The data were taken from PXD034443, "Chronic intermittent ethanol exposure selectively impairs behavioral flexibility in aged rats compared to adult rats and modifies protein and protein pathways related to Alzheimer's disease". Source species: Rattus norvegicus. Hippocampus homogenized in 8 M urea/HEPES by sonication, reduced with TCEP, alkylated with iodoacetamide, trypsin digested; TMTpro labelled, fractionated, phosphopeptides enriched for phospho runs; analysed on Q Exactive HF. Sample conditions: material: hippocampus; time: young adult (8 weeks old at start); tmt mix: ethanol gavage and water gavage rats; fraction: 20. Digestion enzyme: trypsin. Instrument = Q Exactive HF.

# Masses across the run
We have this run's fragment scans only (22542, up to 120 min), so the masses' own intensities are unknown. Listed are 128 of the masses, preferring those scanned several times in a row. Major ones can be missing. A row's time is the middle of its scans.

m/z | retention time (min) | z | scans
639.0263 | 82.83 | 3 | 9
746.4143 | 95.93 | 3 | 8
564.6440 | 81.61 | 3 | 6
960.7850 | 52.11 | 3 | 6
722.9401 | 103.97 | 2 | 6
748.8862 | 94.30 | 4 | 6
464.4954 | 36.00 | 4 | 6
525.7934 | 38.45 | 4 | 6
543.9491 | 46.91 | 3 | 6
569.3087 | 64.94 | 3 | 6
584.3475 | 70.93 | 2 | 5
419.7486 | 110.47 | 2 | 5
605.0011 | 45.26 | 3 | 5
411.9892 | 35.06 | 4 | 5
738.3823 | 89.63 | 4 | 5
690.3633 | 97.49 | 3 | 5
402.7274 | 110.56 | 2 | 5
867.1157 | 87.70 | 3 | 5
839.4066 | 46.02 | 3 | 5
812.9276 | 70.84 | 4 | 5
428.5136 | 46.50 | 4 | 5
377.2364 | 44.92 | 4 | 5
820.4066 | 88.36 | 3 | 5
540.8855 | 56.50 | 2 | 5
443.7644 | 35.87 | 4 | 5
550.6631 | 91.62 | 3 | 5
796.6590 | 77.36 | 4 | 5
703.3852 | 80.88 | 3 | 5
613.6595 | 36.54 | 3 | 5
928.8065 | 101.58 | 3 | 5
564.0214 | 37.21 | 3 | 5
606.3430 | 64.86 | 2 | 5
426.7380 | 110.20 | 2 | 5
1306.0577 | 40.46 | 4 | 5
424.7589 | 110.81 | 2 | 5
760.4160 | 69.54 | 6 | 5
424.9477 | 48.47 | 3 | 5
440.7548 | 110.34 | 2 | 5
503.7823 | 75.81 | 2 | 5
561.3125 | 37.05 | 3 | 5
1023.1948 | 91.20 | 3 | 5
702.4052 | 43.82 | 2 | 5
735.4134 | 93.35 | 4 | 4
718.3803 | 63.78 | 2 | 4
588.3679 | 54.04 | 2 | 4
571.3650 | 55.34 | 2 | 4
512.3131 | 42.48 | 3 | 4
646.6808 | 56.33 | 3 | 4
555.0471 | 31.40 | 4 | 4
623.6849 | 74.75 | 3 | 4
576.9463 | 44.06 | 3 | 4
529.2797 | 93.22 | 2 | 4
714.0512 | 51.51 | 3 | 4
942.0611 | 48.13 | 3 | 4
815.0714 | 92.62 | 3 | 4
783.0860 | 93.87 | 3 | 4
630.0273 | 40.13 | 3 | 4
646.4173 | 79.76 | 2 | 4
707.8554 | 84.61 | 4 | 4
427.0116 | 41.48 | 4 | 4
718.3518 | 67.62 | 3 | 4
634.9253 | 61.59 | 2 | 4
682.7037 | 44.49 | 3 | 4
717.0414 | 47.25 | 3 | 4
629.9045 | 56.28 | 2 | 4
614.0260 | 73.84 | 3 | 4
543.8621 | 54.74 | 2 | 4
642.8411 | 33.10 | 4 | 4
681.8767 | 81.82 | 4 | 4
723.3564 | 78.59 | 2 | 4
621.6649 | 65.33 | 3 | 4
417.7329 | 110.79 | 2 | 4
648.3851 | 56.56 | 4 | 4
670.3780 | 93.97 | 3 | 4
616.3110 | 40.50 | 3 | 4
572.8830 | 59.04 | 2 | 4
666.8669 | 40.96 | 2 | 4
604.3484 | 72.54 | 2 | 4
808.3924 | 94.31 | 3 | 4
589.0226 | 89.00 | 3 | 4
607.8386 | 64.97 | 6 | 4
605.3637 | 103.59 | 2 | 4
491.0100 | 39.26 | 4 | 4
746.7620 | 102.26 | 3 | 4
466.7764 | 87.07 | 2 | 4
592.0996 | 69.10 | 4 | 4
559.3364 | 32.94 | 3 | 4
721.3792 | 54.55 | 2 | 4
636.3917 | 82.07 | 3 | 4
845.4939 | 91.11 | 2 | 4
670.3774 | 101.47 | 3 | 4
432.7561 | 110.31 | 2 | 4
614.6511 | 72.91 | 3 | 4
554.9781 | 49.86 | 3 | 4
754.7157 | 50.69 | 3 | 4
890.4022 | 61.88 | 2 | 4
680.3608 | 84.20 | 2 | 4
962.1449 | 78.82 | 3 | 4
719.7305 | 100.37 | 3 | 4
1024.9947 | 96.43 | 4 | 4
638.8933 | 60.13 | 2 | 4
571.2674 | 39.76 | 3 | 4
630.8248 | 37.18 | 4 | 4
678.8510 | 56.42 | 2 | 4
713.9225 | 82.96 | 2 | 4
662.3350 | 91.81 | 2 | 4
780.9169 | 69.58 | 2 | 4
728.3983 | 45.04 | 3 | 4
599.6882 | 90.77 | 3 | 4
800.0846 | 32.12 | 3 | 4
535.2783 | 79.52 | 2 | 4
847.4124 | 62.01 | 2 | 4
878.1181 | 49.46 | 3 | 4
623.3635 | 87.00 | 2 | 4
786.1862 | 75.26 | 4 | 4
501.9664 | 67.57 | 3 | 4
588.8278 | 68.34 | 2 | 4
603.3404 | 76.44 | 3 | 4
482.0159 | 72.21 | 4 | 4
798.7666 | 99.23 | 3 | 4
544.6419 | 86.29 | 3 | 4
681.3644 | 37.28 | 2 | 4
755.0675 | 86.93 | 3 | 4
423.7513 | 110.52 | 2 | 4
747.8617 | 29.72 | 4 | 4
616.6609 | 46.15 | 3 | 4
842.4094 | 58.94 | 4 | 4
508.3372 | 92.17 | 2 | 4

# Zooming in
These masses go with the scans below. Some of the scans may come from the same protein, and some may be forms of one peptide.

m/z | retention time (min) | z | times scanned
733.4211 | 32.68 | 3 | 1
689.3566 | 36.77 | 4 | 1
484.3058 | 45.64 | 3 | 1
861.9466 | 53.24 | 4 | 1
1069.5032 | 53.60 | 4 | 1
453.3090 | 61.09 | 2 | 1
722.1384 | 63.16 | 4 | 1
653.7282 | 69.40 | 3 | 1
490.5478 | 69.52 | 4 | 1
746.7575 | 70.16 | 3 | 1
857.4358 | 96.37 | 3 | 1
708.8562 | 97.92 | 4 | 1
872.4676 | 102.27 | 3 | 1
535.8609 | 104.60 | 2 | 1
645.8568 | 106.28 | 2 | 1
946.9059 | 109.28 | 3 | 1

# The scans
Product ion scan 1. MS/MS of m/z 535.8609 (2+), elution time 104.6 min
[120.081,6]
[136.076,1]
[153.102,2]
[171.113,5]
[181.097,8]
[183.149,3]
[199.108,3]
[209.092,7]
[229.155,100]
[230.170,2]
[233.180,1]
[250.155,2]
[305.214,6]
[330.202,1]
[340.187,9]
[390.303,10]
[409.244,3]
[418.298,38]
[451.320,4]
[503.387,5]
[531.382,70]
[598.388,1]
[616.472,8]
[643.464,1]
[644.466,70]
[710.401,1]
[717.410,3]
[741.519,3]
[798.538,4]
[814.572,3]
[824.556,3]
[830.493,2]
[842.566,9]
Candidates, best first:
* [+304.2071]-LLLPTPL [fairly confident]
* [+304.2071]-ILLPTPL [doubtful]
Mass alone cannot separate the I and L versions.
Fragment assignments for the leading candidate: 229.155: y2+, 330.202: y3+, 418.298: b1+, 531.382: b2+, 644.466: b3+, 741.519: b4+, 842.566: b5+, 409.244: y4-H2O+, 824.556: b5-H2O+, 390.303: a1+, 503.387: a2+, 616.472: a3+, 814.572: a5+, 171.113: int. PT-CO, 181.097: int. PT-H2O, 199.108: int. PT, 305.214: intact tag

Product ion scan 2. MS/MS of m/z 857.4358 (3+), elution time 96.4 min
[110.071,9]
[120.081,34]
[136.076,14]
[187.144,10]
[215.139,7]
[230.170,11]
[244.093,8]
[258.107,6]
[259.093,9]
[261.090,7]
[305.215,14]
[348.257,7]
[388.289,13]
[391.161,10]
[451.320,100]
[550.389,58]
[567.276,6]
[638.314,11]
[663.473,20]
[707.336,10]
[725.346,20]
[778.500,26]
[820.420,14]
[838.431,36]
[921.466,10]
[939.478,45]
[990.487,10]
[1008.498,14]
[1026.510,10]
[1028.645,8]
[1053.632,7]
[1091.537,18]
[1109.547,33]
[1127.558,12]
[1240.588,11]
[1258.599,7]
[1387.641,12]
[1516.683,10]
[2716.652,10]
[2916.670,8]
Candidates, best first:
* [+304.2071]-M[+15.9949]DASLTSTMEEFQDLVK[+304.2071] isolated at M+1 [fairly confident]
Fragment assignments: 451.320: y1+, 550.389: y2+, 663.473: y3+, 778.500: y4+, 1053.632: y6+, 567.276: b2+, 638.314: b3+, 725.346: b4+, 838.431: b5+, 939.478: b6+, 1026.510: b7+, 1127.558: b8+, 1258.599: b9+, 1387.641: b10+, 1516.683: b11+, 707.336: b4-H2O+, 820.420: b5-H2O+, 921.466: b6-H2O+, 1008.498: b7-H2O+, 1109.547: b8-H2O+, 1240.588: b9-H2O+, 187.144: int. LT-CO, 215.139: int. LT, 244.093: int. QD, 259.093: int. EE, 261.090: int. ME, 391.161: int. FQD, 120.081: imm. F, 305.215: intact tag

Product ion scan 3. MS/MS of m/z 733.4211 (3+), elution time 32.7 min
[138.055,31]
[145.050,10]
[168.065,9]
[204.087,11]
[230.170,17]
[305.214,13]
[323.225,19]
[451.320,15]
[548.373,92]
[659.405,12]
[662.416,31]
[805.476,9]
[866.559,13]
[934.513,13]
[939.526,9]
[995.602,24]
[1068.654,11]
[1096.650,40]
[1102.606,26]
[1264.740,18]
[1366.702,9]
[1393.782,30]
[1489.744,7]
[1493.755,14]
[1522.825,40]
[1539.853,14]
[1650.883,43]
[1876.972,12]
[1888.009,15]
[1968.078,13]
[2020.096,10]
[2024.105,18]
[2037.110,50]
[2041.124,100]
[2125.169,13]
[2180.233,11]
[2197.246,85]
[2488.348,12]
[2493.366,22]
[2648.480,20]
Candidates, best first:
* [+304.2071]-K[+304.2071]EETPAEEQPK[+304.2071] [confident]
Fragment assignments: 451.320: y1+, 548.373: y2+, 805.476: y4+, 934.513: y5+, 1102.606: y7+, 866.559: b2+, 995.602: b3+, 1096.650: b4+, 1264.740: b6+, 1393.782: b7+, 1522.825: b8+, 1650.883: b9+, 659.405: y3-NH3+, 1068.654: a4+, 305.214: intact tag

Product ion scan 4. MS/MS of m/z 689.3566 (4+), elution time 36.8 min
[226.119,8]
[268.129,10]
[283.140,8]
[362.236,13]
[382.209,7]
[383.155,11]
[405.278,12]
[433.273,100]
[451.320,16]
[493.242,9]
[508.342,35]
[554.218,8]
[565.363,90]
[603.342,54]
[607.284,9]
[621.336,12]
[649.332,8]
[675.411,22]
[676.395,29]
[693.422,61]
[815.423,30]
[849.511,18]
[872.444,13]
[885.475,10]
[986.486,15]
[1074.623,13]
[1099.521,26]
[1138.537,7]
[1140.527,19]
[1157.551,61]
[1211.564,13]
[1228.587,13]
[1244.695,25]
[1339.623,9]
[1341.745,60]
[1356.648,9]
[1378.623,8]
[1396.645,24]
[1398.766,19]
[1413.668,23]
Candidates, best first:
* [+304.2071]-GAP[+15.9949]GPDGNNGAQGPP[+15.9949]GPQGVQGGK[+304.2071] [leaning]
Fragment assignments: 451.320: y1+, 508.342: y2+, 565.363: y3+, 693.422: y4+, 849.511: y6+, 1074.623: y8+, 1244.695: y10+, 1341.745: y11+, 1398.766: y12+, 362.236: b1+, 433.273: b2+, 603.342: b4+, 815.423: b6+, 872.444: b7+, 986.486: b8+, 1157.551: b10+, 1228.587: b11+, 1356.648: b12+, 1413.668: b13+, 675.411: y4-H2O+, 676.395: y4-NH3+, 1140.527: b10-NH3+, 1211.564: b11-NH3+, 1339.623: b12-NH3+, 1396.645: b13-NH3+, 405.278: a2+, 226.119: int. PQ, 268.129: int. P[+15.9949]GP, 283.140: int. QGP, 382.209: int. PQGV, 383.155: int. P[+15.9949]GPD, 493.242: int. PP[+15.9949]GPQ, 554.218: int. P[+15.9949]GPDGN

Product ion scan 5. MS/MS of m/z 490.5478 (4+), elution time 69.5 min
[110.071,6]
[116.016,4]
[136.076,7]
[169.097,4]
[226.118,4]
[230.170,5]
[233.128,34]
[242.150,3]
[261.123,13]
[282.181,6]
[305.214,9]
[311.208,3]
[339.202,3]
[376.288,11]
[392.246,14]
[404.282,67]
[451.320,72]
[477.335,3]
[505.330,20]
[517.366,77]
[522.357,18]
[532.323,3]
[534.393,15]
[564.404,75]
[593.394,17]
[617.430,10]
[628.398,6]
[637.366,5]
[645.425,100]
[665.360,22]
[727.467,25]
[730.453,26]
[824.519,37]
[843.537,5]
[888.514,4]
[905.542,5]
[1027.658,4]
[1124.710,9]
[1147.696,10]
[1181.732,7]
Candidates, best first:
* [+304.2071]-SLC[+57.0215]LGPALIHAAK[+304.2071] [confident]
Fragment assignments: 451.320: y1+, 522.357: y2+, 593.394: y3+, 730.453: y4+, 843.537: y5+, 1027.658: y7+, 1124.710: y8+, 1181.732: y9+, 392.246: b1+, 505.330: b2+, 665.360: b3+, 477.335: a2+, 637.366: a3+, 226.118: int. GPA, 282.181: int. PAL, 339.202: int. LGPA, 532.323: int. PALIH, 110.071: imm. H, 305.214: intact tag

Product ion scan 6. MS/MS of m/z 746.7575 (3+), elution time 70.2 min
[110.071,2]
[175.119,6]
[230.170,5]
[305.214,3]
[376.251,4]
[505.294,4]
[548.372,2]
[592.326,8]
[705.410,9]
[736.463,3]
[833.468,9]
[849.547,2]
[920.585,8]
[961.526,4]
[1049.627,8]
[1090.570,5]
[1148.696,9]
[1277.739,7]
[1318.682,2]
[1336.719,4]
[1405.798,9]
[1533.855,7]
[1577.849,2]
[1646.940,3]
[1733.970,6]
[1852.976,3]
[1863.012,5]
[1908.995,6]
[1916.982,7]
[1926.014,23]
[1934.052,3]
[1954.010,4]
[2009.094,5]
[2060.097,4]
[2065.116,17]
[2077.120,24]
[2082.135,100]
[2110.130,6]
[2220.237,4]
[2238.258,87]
Candidates, best first:
* [+304.2071]-AESLQQEVEALK[+304.2071]ER [confident]
Fragment assignments: 175.119: y1+, 736.463: y3+, 849.547: y4+, 920.585: y5+, 1049.627: y6+, 1148.696: y7+, 1277.739: y8+, 1405.798: y9+, 1533.855: y10+, 1646.940: y11+, 1733.970: y12+, 1863.012: y13+, 376.251: b1+, 505.294: b2+, 592.326: b3+, 705.410: b4+, 833.468: b5+, 961.526: b6+, 1090.570: b7+, 1318.682: b9+, 2238.258: precursor+, 305.214: intact tag

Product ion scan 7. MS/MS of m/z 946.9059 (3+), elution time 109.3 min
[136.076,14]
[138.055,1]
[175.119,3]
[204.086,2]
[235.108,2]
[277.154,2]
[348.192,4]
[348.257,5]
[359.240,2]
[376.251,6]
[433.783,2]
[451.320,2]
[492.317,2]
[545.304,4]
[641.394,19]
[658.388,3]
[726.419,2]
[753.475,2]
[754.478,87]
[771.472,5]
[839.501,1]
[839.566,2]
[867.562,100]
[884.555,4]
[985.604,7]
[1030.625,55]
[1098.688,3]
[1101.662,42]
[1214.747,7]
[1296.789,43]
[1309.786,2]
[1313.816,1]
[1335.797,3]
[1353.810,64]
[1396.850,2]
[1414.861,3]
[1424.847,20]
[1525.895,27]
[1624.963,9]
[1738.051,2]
Candidates, best first:
* [+304.2071]-APPALIYALVTAGPTLTILLGELAR [confident]
Fragment assignments: 175.119: y1+, 359.240: y3+, 545.304: y5+, 658.388: y6+, 771.472: y7+, 884.555: y8+, 985.604: y9+, 1098.688: y10+, 1296.789: y12+, 1353.810: y13+, 1424.847: y14+, 1525.895: y15+, 1624.963: y16+, 1738.051: y17+, 376.251: b1+, 641.394: b4+, 754.478: b5+, 867.562: b6+, 1030.625: b7+, 1101.662: b8+, 1214.747: b9+, 1313.816: b10+, 1414.861: b11+, 1335.797: y13-H2O+, 1396.850: b11-H2O+, 348.257: a1+, 839.566: a6+, 235.108: int. YA, 277.154: int. IY, 348.192: int. IYA, 492.317: int. PPALI, 136.076: imm. Y

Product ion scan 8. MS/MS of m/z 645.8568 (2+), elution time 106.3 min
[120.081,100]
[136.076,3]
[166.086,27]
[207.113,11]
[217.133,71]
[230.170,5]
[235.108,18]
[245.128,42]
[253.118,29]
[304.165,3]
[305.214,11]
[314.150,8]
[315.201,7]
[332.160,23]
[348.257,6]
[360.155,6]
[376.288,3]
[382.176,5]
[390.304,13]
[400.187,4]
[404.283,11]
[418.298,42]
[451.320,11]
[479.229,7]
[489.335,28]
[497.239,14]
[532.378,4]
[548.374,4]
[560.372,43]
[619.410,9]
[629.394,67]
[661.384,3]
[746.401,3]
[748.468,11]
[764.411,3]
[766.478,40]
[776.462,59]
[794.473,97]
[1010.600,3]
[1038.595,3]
Candidates, best first:
* [+304.2071]-IAASFPFSF [confident]
Fragment assignments: 166.086: y1+, 253.118: y2+, 400.187: y3+, 497.239: y4+, 418.298: b1+, 489.335: b2+, 560.372: b3+, 794.473: b5+, 1038.595: b7+, 235.108: y2-H2O+, 382.176: y3-H2O+, 479.229: y4-H2O+, 629.394: b4-H2O+, 776.462: b5-H2O+, 390.304: a1+, 532.378: a3+, 766.478: a5+, 1010.600: a7+, 217.133: int. FP-CO, 245.128: int. FP, 314.150: int. SFP-H2O, 332.160: int. SFP, 120.081: imm. F, 305.214: intact tag

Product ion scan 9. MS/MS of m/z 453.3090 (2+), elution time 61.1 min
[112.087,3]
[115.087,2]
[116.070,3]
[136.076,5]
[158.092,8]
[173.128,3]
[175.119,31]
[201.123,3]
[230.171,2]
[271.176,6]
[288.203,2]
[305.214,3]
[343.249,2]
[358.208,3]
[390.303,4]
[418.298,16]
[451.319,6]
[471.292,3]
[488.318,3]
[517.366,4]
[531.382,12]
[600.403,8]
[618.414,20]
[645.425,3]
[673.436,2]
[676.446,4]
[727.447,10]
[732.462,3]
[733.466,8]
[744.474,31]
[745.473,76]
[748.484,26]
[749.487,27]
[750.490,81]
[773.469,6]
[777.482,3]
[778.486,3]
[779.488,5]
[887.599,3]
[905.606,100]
Candidates, best first: no reliable match

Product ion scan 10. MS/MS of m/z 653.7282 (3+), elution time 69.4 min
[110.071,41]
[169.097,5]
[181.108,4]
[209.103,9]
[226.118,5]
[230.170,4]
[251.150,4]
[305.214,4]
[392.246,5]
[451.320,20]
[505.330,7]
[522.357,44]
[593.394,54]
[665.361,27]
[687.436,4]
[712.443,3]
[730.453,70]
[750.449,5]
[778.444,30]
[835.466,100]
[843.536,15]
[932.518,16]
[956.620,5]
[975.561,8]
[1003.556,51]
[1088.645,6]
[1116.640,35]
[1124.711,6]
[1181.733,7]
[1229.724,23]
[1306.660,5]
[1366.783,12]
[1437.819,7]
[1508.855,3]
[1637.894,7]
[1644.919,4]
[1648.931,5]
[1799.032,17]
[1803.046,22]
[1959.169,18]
The same neutral mass as scan 5, in a different charge state and at about the same time. Shared peaks include scan 5's b3+, y1+, y2+, y3+, y4+, y5+, y8+ and y9+.
Candidates, best first:
* [+304.2071]-SLC[+57.0215]LGPALIHAAK[+304.2071] [confident]
Fragment assignments: 451.320: y1+, 522.357: y2+, 593.394: y3+, 730.453: y4+, 843.536: y5+, 956.620: y6+, 1124.711: y8+, 1181.733: y9+, 392.246: b1+, 505.330: b2+, 665.361: b3+, 778.444: b4+, 835.466: b5+, 932.518: b6+, 1003.556: b7+, 1116.640: b8+, 1229.724: b9+, 1366.783: b10+, 1437.819: b11+, 1508.855: b12+, 712.443: y4-H2O+, 750.449: a4+, 975.561: a7+, 1088.645: a8+, 1959.169: precursor+, 169.097: int. PA, 181.108: int. HA-CO, 209.103: int. HA, 226.118: int. GPA, 251.150: int. IH, 110.071: imm. H, 305.214: intact tag

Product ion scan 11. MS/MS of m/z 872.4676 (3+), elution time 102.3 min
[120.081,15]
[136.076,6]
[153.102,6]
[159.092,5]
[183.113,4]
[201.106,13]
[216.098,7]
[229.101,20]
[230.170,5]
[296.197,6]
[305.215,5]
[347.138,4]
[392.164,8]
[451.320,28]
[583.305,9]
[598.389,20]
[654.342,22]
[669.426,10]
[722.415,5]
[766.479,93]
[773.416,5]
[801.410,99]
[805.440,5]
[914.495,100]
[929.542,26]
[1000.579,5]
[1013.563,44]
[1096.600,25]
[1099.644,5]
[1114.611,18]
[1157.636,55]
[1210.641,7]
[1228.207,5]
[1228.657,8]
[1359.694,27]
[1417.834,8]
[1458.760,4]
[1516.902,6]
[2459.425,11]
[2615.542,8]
Candidates, best first:
* [+304.2071]-YDAFLVTNMVPMYPAFK[+304.2071] [confident]
Fragment assignments: 451.320: y1+, 598.389: y2+, 669.426: y3+, 766.479: y4+, 929.542: y5+, 1157.636: y7+, 583.305: b2+, 654.342: b3+, 801.410: b4+, 914.495: b5+, 1013.563: b6+, 1114.611: b7+, 1228.657: b8+, 1359.694: b9+, 1458.760: b10+, 1096.600: b7-H2O+, 1210.641: b8-H2O+, 773.416: a4+, 201.106: int. PM-CO, 216.098: int. TN, 229.101: int. PM, 347.138: int. TNM, 392.164: int. PMY, 120.081: imm. F, 136.076: imm. Y, 305.215: intact tag

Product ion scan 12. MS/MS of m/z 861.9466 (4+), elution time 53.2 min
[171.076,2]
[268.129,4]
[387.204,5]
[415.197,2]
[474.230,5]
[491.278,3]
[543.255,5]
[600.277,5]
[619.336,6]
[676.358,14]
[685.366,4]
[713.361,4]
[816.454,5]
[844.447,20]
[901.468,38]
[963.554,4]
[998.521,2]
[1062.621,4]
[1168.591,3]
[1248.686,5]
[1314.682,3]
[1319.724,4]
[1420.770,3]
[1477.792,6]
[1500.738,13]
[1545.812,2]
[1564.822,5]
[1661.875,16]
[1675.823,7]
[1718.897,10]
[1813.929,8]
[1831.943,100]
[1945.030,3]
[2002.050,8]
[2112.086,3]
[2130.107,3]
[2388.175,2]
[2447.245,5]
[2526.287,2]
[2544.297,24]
Candidates, best first:
* [+304.2071]-GEQGPAGPP[+15.9949]GFQGLP[+15.9949]GPSGTAGEVGK[+304.2071]P[+15.9949]GER [leaning]
Fragment assignments: 474.230: y4+, 963.554: y6+, 1062.621: y7+, 1248.686: y9+, 1319.724: y10+, 1420.770: y11+, 1477.792: y12+, 1564.822: y13+, 1661.875: y14+, 1718.897: y15+, 1831.943: y16+, 1945.030: y17+, 2002.050: y18+, 2130.107: y19+, 2447.245: y22+, 2544.297: y23+, 491.278: b2+, 619.336: b3+, 676.358: b4+, 844.447: b6+, 901.468: b7+, 998.521: b8+, 1168.591: b10+, 1500.738: b13+, 1813.929: y16-H2O+, 2112.086: y19-H2O+, 2526.287: y23-H2O+, 816.454: a6+, 171.076: int. P[+15.9949]G, 268.129: int. GPP[+15.9949], 415.197: int. PP[+15.9949]GF, 543.255: int. PP[+15.9949]GFQ, 600.277: int. PP[+15.9949]GFQG

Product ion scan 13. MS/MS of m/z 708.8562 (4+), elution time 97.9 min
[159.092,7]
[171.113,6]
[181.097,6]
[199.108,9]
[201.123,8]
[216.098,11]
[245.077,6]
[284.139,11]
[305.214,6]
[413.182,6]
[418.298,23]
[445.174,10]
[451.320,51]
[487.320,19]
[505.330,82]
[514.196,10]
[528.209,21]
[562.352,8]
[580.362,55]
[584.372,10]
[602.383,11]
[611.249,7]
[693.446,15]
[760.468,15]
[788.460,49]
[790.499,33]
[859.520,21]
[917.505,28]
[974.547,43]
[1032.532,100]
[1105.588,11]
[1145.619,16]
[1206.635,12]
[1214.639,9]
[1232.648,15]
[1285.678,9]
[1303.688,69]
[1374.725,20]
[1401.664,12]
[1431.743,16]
Candidates, best first:
* [+304.2071]-LSPWEDLSQAPTMDS[+79.9663]PLEK[+304.2071] [confident]
Fragment assignments: 451.320: y1+, 580.362: y2+, 693.446: y3+, 790.499: y4+, 1401.664: y9+, 418.298: b1+, 505.330: b2+, 602.383: b3+, 788.460: b4+, 917.505: b5+, 1032.532: b6+, 1145.619: b7+, 1232.648: b8+, 1431.743: b10+, 562.352: y2-H2O+, 859.520: y5-H3PO4+, 974.547: y6-H3PO4+, 1105.588: y7-H3PO4+, 1206.635: y8-H3PO4+, 1303.688: y9-H3PO4+, 1374.725: y10-H3PO4+, 487.320: b2-H2O+, 584.372: b3-H2O+, 1214.639: b8-H2O+, 760.468: a4+, 171.113: int. PT-CO, 181.097: int. PT-H2O, 199.108: int. PT, 201.123: int. LS, 216.098: int. SQ, 245.077: int. ED, 284.139: int. PW, 413.182: int. PWE, 445.174: int. PTMD, 528.209: int. PWED, 159.092: imm. W, 305.214: intact tag

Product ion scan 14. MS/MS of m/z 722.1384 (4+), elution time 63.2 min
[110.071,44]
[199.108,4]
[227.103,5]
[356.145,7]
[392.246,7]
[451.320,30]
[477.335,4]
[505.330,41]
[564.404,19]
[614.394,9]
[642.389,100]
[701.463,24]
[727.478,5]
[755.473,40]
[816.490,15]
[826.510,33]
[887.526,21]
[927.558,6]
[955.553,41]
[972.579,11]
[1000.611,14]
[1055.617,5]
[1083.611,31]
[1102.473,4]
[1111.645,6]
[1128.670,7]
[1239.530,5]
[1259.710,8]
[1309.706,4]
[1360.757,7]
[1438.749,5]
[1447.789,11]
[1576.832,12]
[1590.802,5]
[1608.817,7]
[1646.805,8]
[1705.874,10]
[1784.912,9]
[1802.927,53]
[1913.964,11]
Candidates, best first:
* [+304.2071]-SIHLAEQPEESTMQLADHIK[+304.2071] [confident]
Fragment assignments: 451.320: y1+, 564.404: y2+, 701.463: y3+, 816.490: y4+, 887.526: y5+, 1000.611: y6+, 1128.670: y7+, 1259.710: y8+, 1360.757: y9+, 1447.789: y10+, 1576.832: y11+, 1705.874: y12+, 1802.927: y13+, 392.246: b1+, 505.330: b2+, 642.389: b3+, 755.473: b4+, 826.510: b5+, 955.553: b6+, 1083.611: b7+, 1309.706: b9+, 1438.749: b10+, 1111.645: y7-NH3+, 1784.912: y13-H2O+, 1913.964: y14-NH3+, 1608.817: b12-H2O+, 477.335: a2+, 614.394: a3+, 727.478: a4+, 927.558: a6+, 1055.617: a7+, 199.108: int. PE-CO, 227.103: int. PE, 356.145: int. PEE, 110.071: imm. H

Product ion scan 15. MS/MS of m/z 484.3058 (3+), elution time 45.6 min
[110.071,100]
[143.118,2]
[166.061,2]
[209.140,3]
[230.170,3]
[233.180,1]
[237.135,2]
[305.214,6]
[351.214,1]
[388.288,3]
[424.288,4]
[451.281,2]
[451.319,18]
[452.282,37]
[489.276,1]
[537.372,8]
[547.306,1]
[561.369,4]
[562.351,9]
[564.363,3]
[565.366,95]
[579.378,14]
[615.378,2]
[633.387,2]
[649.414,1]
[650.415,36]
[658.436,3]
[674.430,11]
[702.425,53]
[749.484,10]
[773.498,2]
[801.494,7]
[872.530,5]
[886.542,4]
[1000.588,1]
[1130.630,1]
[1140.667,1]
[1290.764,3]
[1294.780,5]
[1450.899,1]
Candidates, best first:
* [+304.2071]-FIHVAQK[+304.2071] [confident]
Fragment assignments: 451.319: y1+, 579.378: y2+, 650.415: y3+, 749.484: y4+, 886.542: y5+, 452.282: b1+, 565.366: b2+, 702.425: b3+, 801.494: b4+, 872.530: b5+, 1000.588: b6+, 561.369: y2-H2O+, 562.351: y2-NH3+, 633.387: y3-NH3+, 424.288: a1+, 537.372: a2+, 674.430: a3+, 773.498: a4+, 1450.899: precursor+, 209.140: int. HV-CO, 237.135: int. HV, 110.071: imm. H, 305.214: intact tag

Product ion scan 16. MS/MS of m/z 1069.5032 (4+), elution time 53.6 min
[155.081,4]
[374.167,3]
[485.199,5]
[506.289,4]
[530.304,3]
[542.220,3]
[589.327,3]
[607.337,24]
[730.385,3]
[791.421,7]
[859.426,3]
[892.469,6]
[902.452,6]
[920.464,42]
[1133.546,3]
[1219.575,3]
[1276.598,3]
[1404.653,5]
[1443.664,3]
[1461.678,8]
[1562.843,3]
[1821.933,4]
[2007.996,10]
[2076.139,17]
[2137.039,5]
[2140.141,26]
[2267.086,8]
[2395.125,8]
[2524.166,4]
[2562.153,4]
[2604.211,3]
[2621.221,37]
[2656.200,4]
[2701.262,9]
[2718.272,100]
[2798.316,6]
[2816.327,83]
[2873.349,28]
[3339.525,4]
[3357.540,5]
Candidates, best first:
* [+304.2071]-NSTPSEPDSGQGPPPEEEEGEEEAAK[+304.2071]EEAEAQGVR [fairly confident]
Fragment assignments: 530.304: y5+, 730.385: y7+, 859.426: y8+, 1562.843: y12+, 506.289: b2+, 607.337: b3+, 791.421: b5+, 920.464: b6+, 1219.575: b9+, 1276.598: b10+, 1404.653: b11+, 1461.678: b12+, 589.327: b3-H2O+, 902.452: b6-H2O+, 1443.664: b12-H2O+, 892.469: a6+, 485.199: int. PDSGQ, 542.220: int. PDSGQG

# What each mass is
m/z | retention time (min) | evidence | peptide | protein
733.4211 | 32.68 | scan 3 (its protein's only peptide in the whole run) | [+304.2071]-K[+304.2071]EETPAEEQPK[+304.2071] | Synrg (rests on one peptide)
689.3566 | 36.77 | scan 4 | [+304.2071]-GAP[+15.9949]GPDGNNGAQGPP[+15.9949]GPQGVQGGK[+304.2071] (uncertain) | Col1a2, if the peptide is right
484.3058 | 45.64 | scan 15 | [+304.2071]-FIHVAQK[+304.2071] | Rasgrp1
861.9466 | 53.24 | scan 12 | [+304.2071]-GEQGPAGPP[+15.9949]GFQGLP[+15.9949]GPSGTAGEVGK[+304.2071]P[+15.9949]GER (uncertain) | Col1a2, if the peptide is right
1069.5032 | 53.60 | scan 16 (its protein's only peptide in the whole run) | [+304.2071]-NSTPSEPDSGQGPPPEEEEGEEEAAK[+304.2071]EEAEAQGVR | Hdgf (rests on one peptide)
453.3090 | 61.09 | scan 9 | unknown | -
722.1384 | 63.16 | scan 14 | [+304.2071]-SIHLAEQPEESTMQLADHIK[+304.2071] | Dctn1
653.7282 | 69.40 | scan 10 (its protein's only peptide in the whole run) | [+304.2071]-SLC[+57.0215]LGPALIHAAK[+304.2071] | Sdhc (rests on one peptide)
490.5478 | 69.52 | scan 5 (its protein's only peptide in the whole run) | [+304.2071]-SLC[+57.0215]LGPALIHAAK[+304.2071] | Sdhc (rests on one peptide)
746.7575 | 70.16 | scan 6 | [+304.2071]-AESLQQEVEALK[+304.2071]ER | Dctn1
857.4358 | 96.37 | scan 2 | [+304.2071]-M[+15.9949]DASLTSTMEEFQDLVK[+304.2071] isolated at M+1 | Rasgrp1
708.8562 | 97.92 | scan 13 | [+304.2071]-LSPWEDLSQAPTMDS[+79.9663]PLEK[+304.2071] | Plppr2
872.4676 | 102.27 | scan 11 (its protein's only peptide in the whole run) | [+304.2071]-YDAFLVTNMVPMYPAFK[+304.2071] | Enpp2 (rests on one peptide)
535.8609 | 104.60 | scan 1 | [+304.2071]-LLLPTPL | Plppr2
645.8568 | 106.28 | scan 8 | [+304.2071]-IAASFPFSF | Rasgrp1
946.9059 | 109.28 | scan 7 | [+304.2071]-APPALIYALVTAGPTLTILLGELAR | Plppr2

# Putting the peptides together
- Scans 1, 7 and 13: 3 peptides of Phospholipid phosphatase related 2 (Plppr2, F1LR33). These scans cover residues 69-93, 298-316 and 414-420 of its 452 residues.
- Scans 2, 8 and 15: 3 peptides of RAS guanyl-releasing protein 1 (Rasgrp1, Q9R1K8). These scans cover residues 142-158, 278-284 and 498-506 of its 795 residues.
- Scans 6 and 14: 2 peptides of Dynactin subunit 1 (Dctn1, P28023). These scans cover residues 317-330 and 731-750 of its 1280 residues.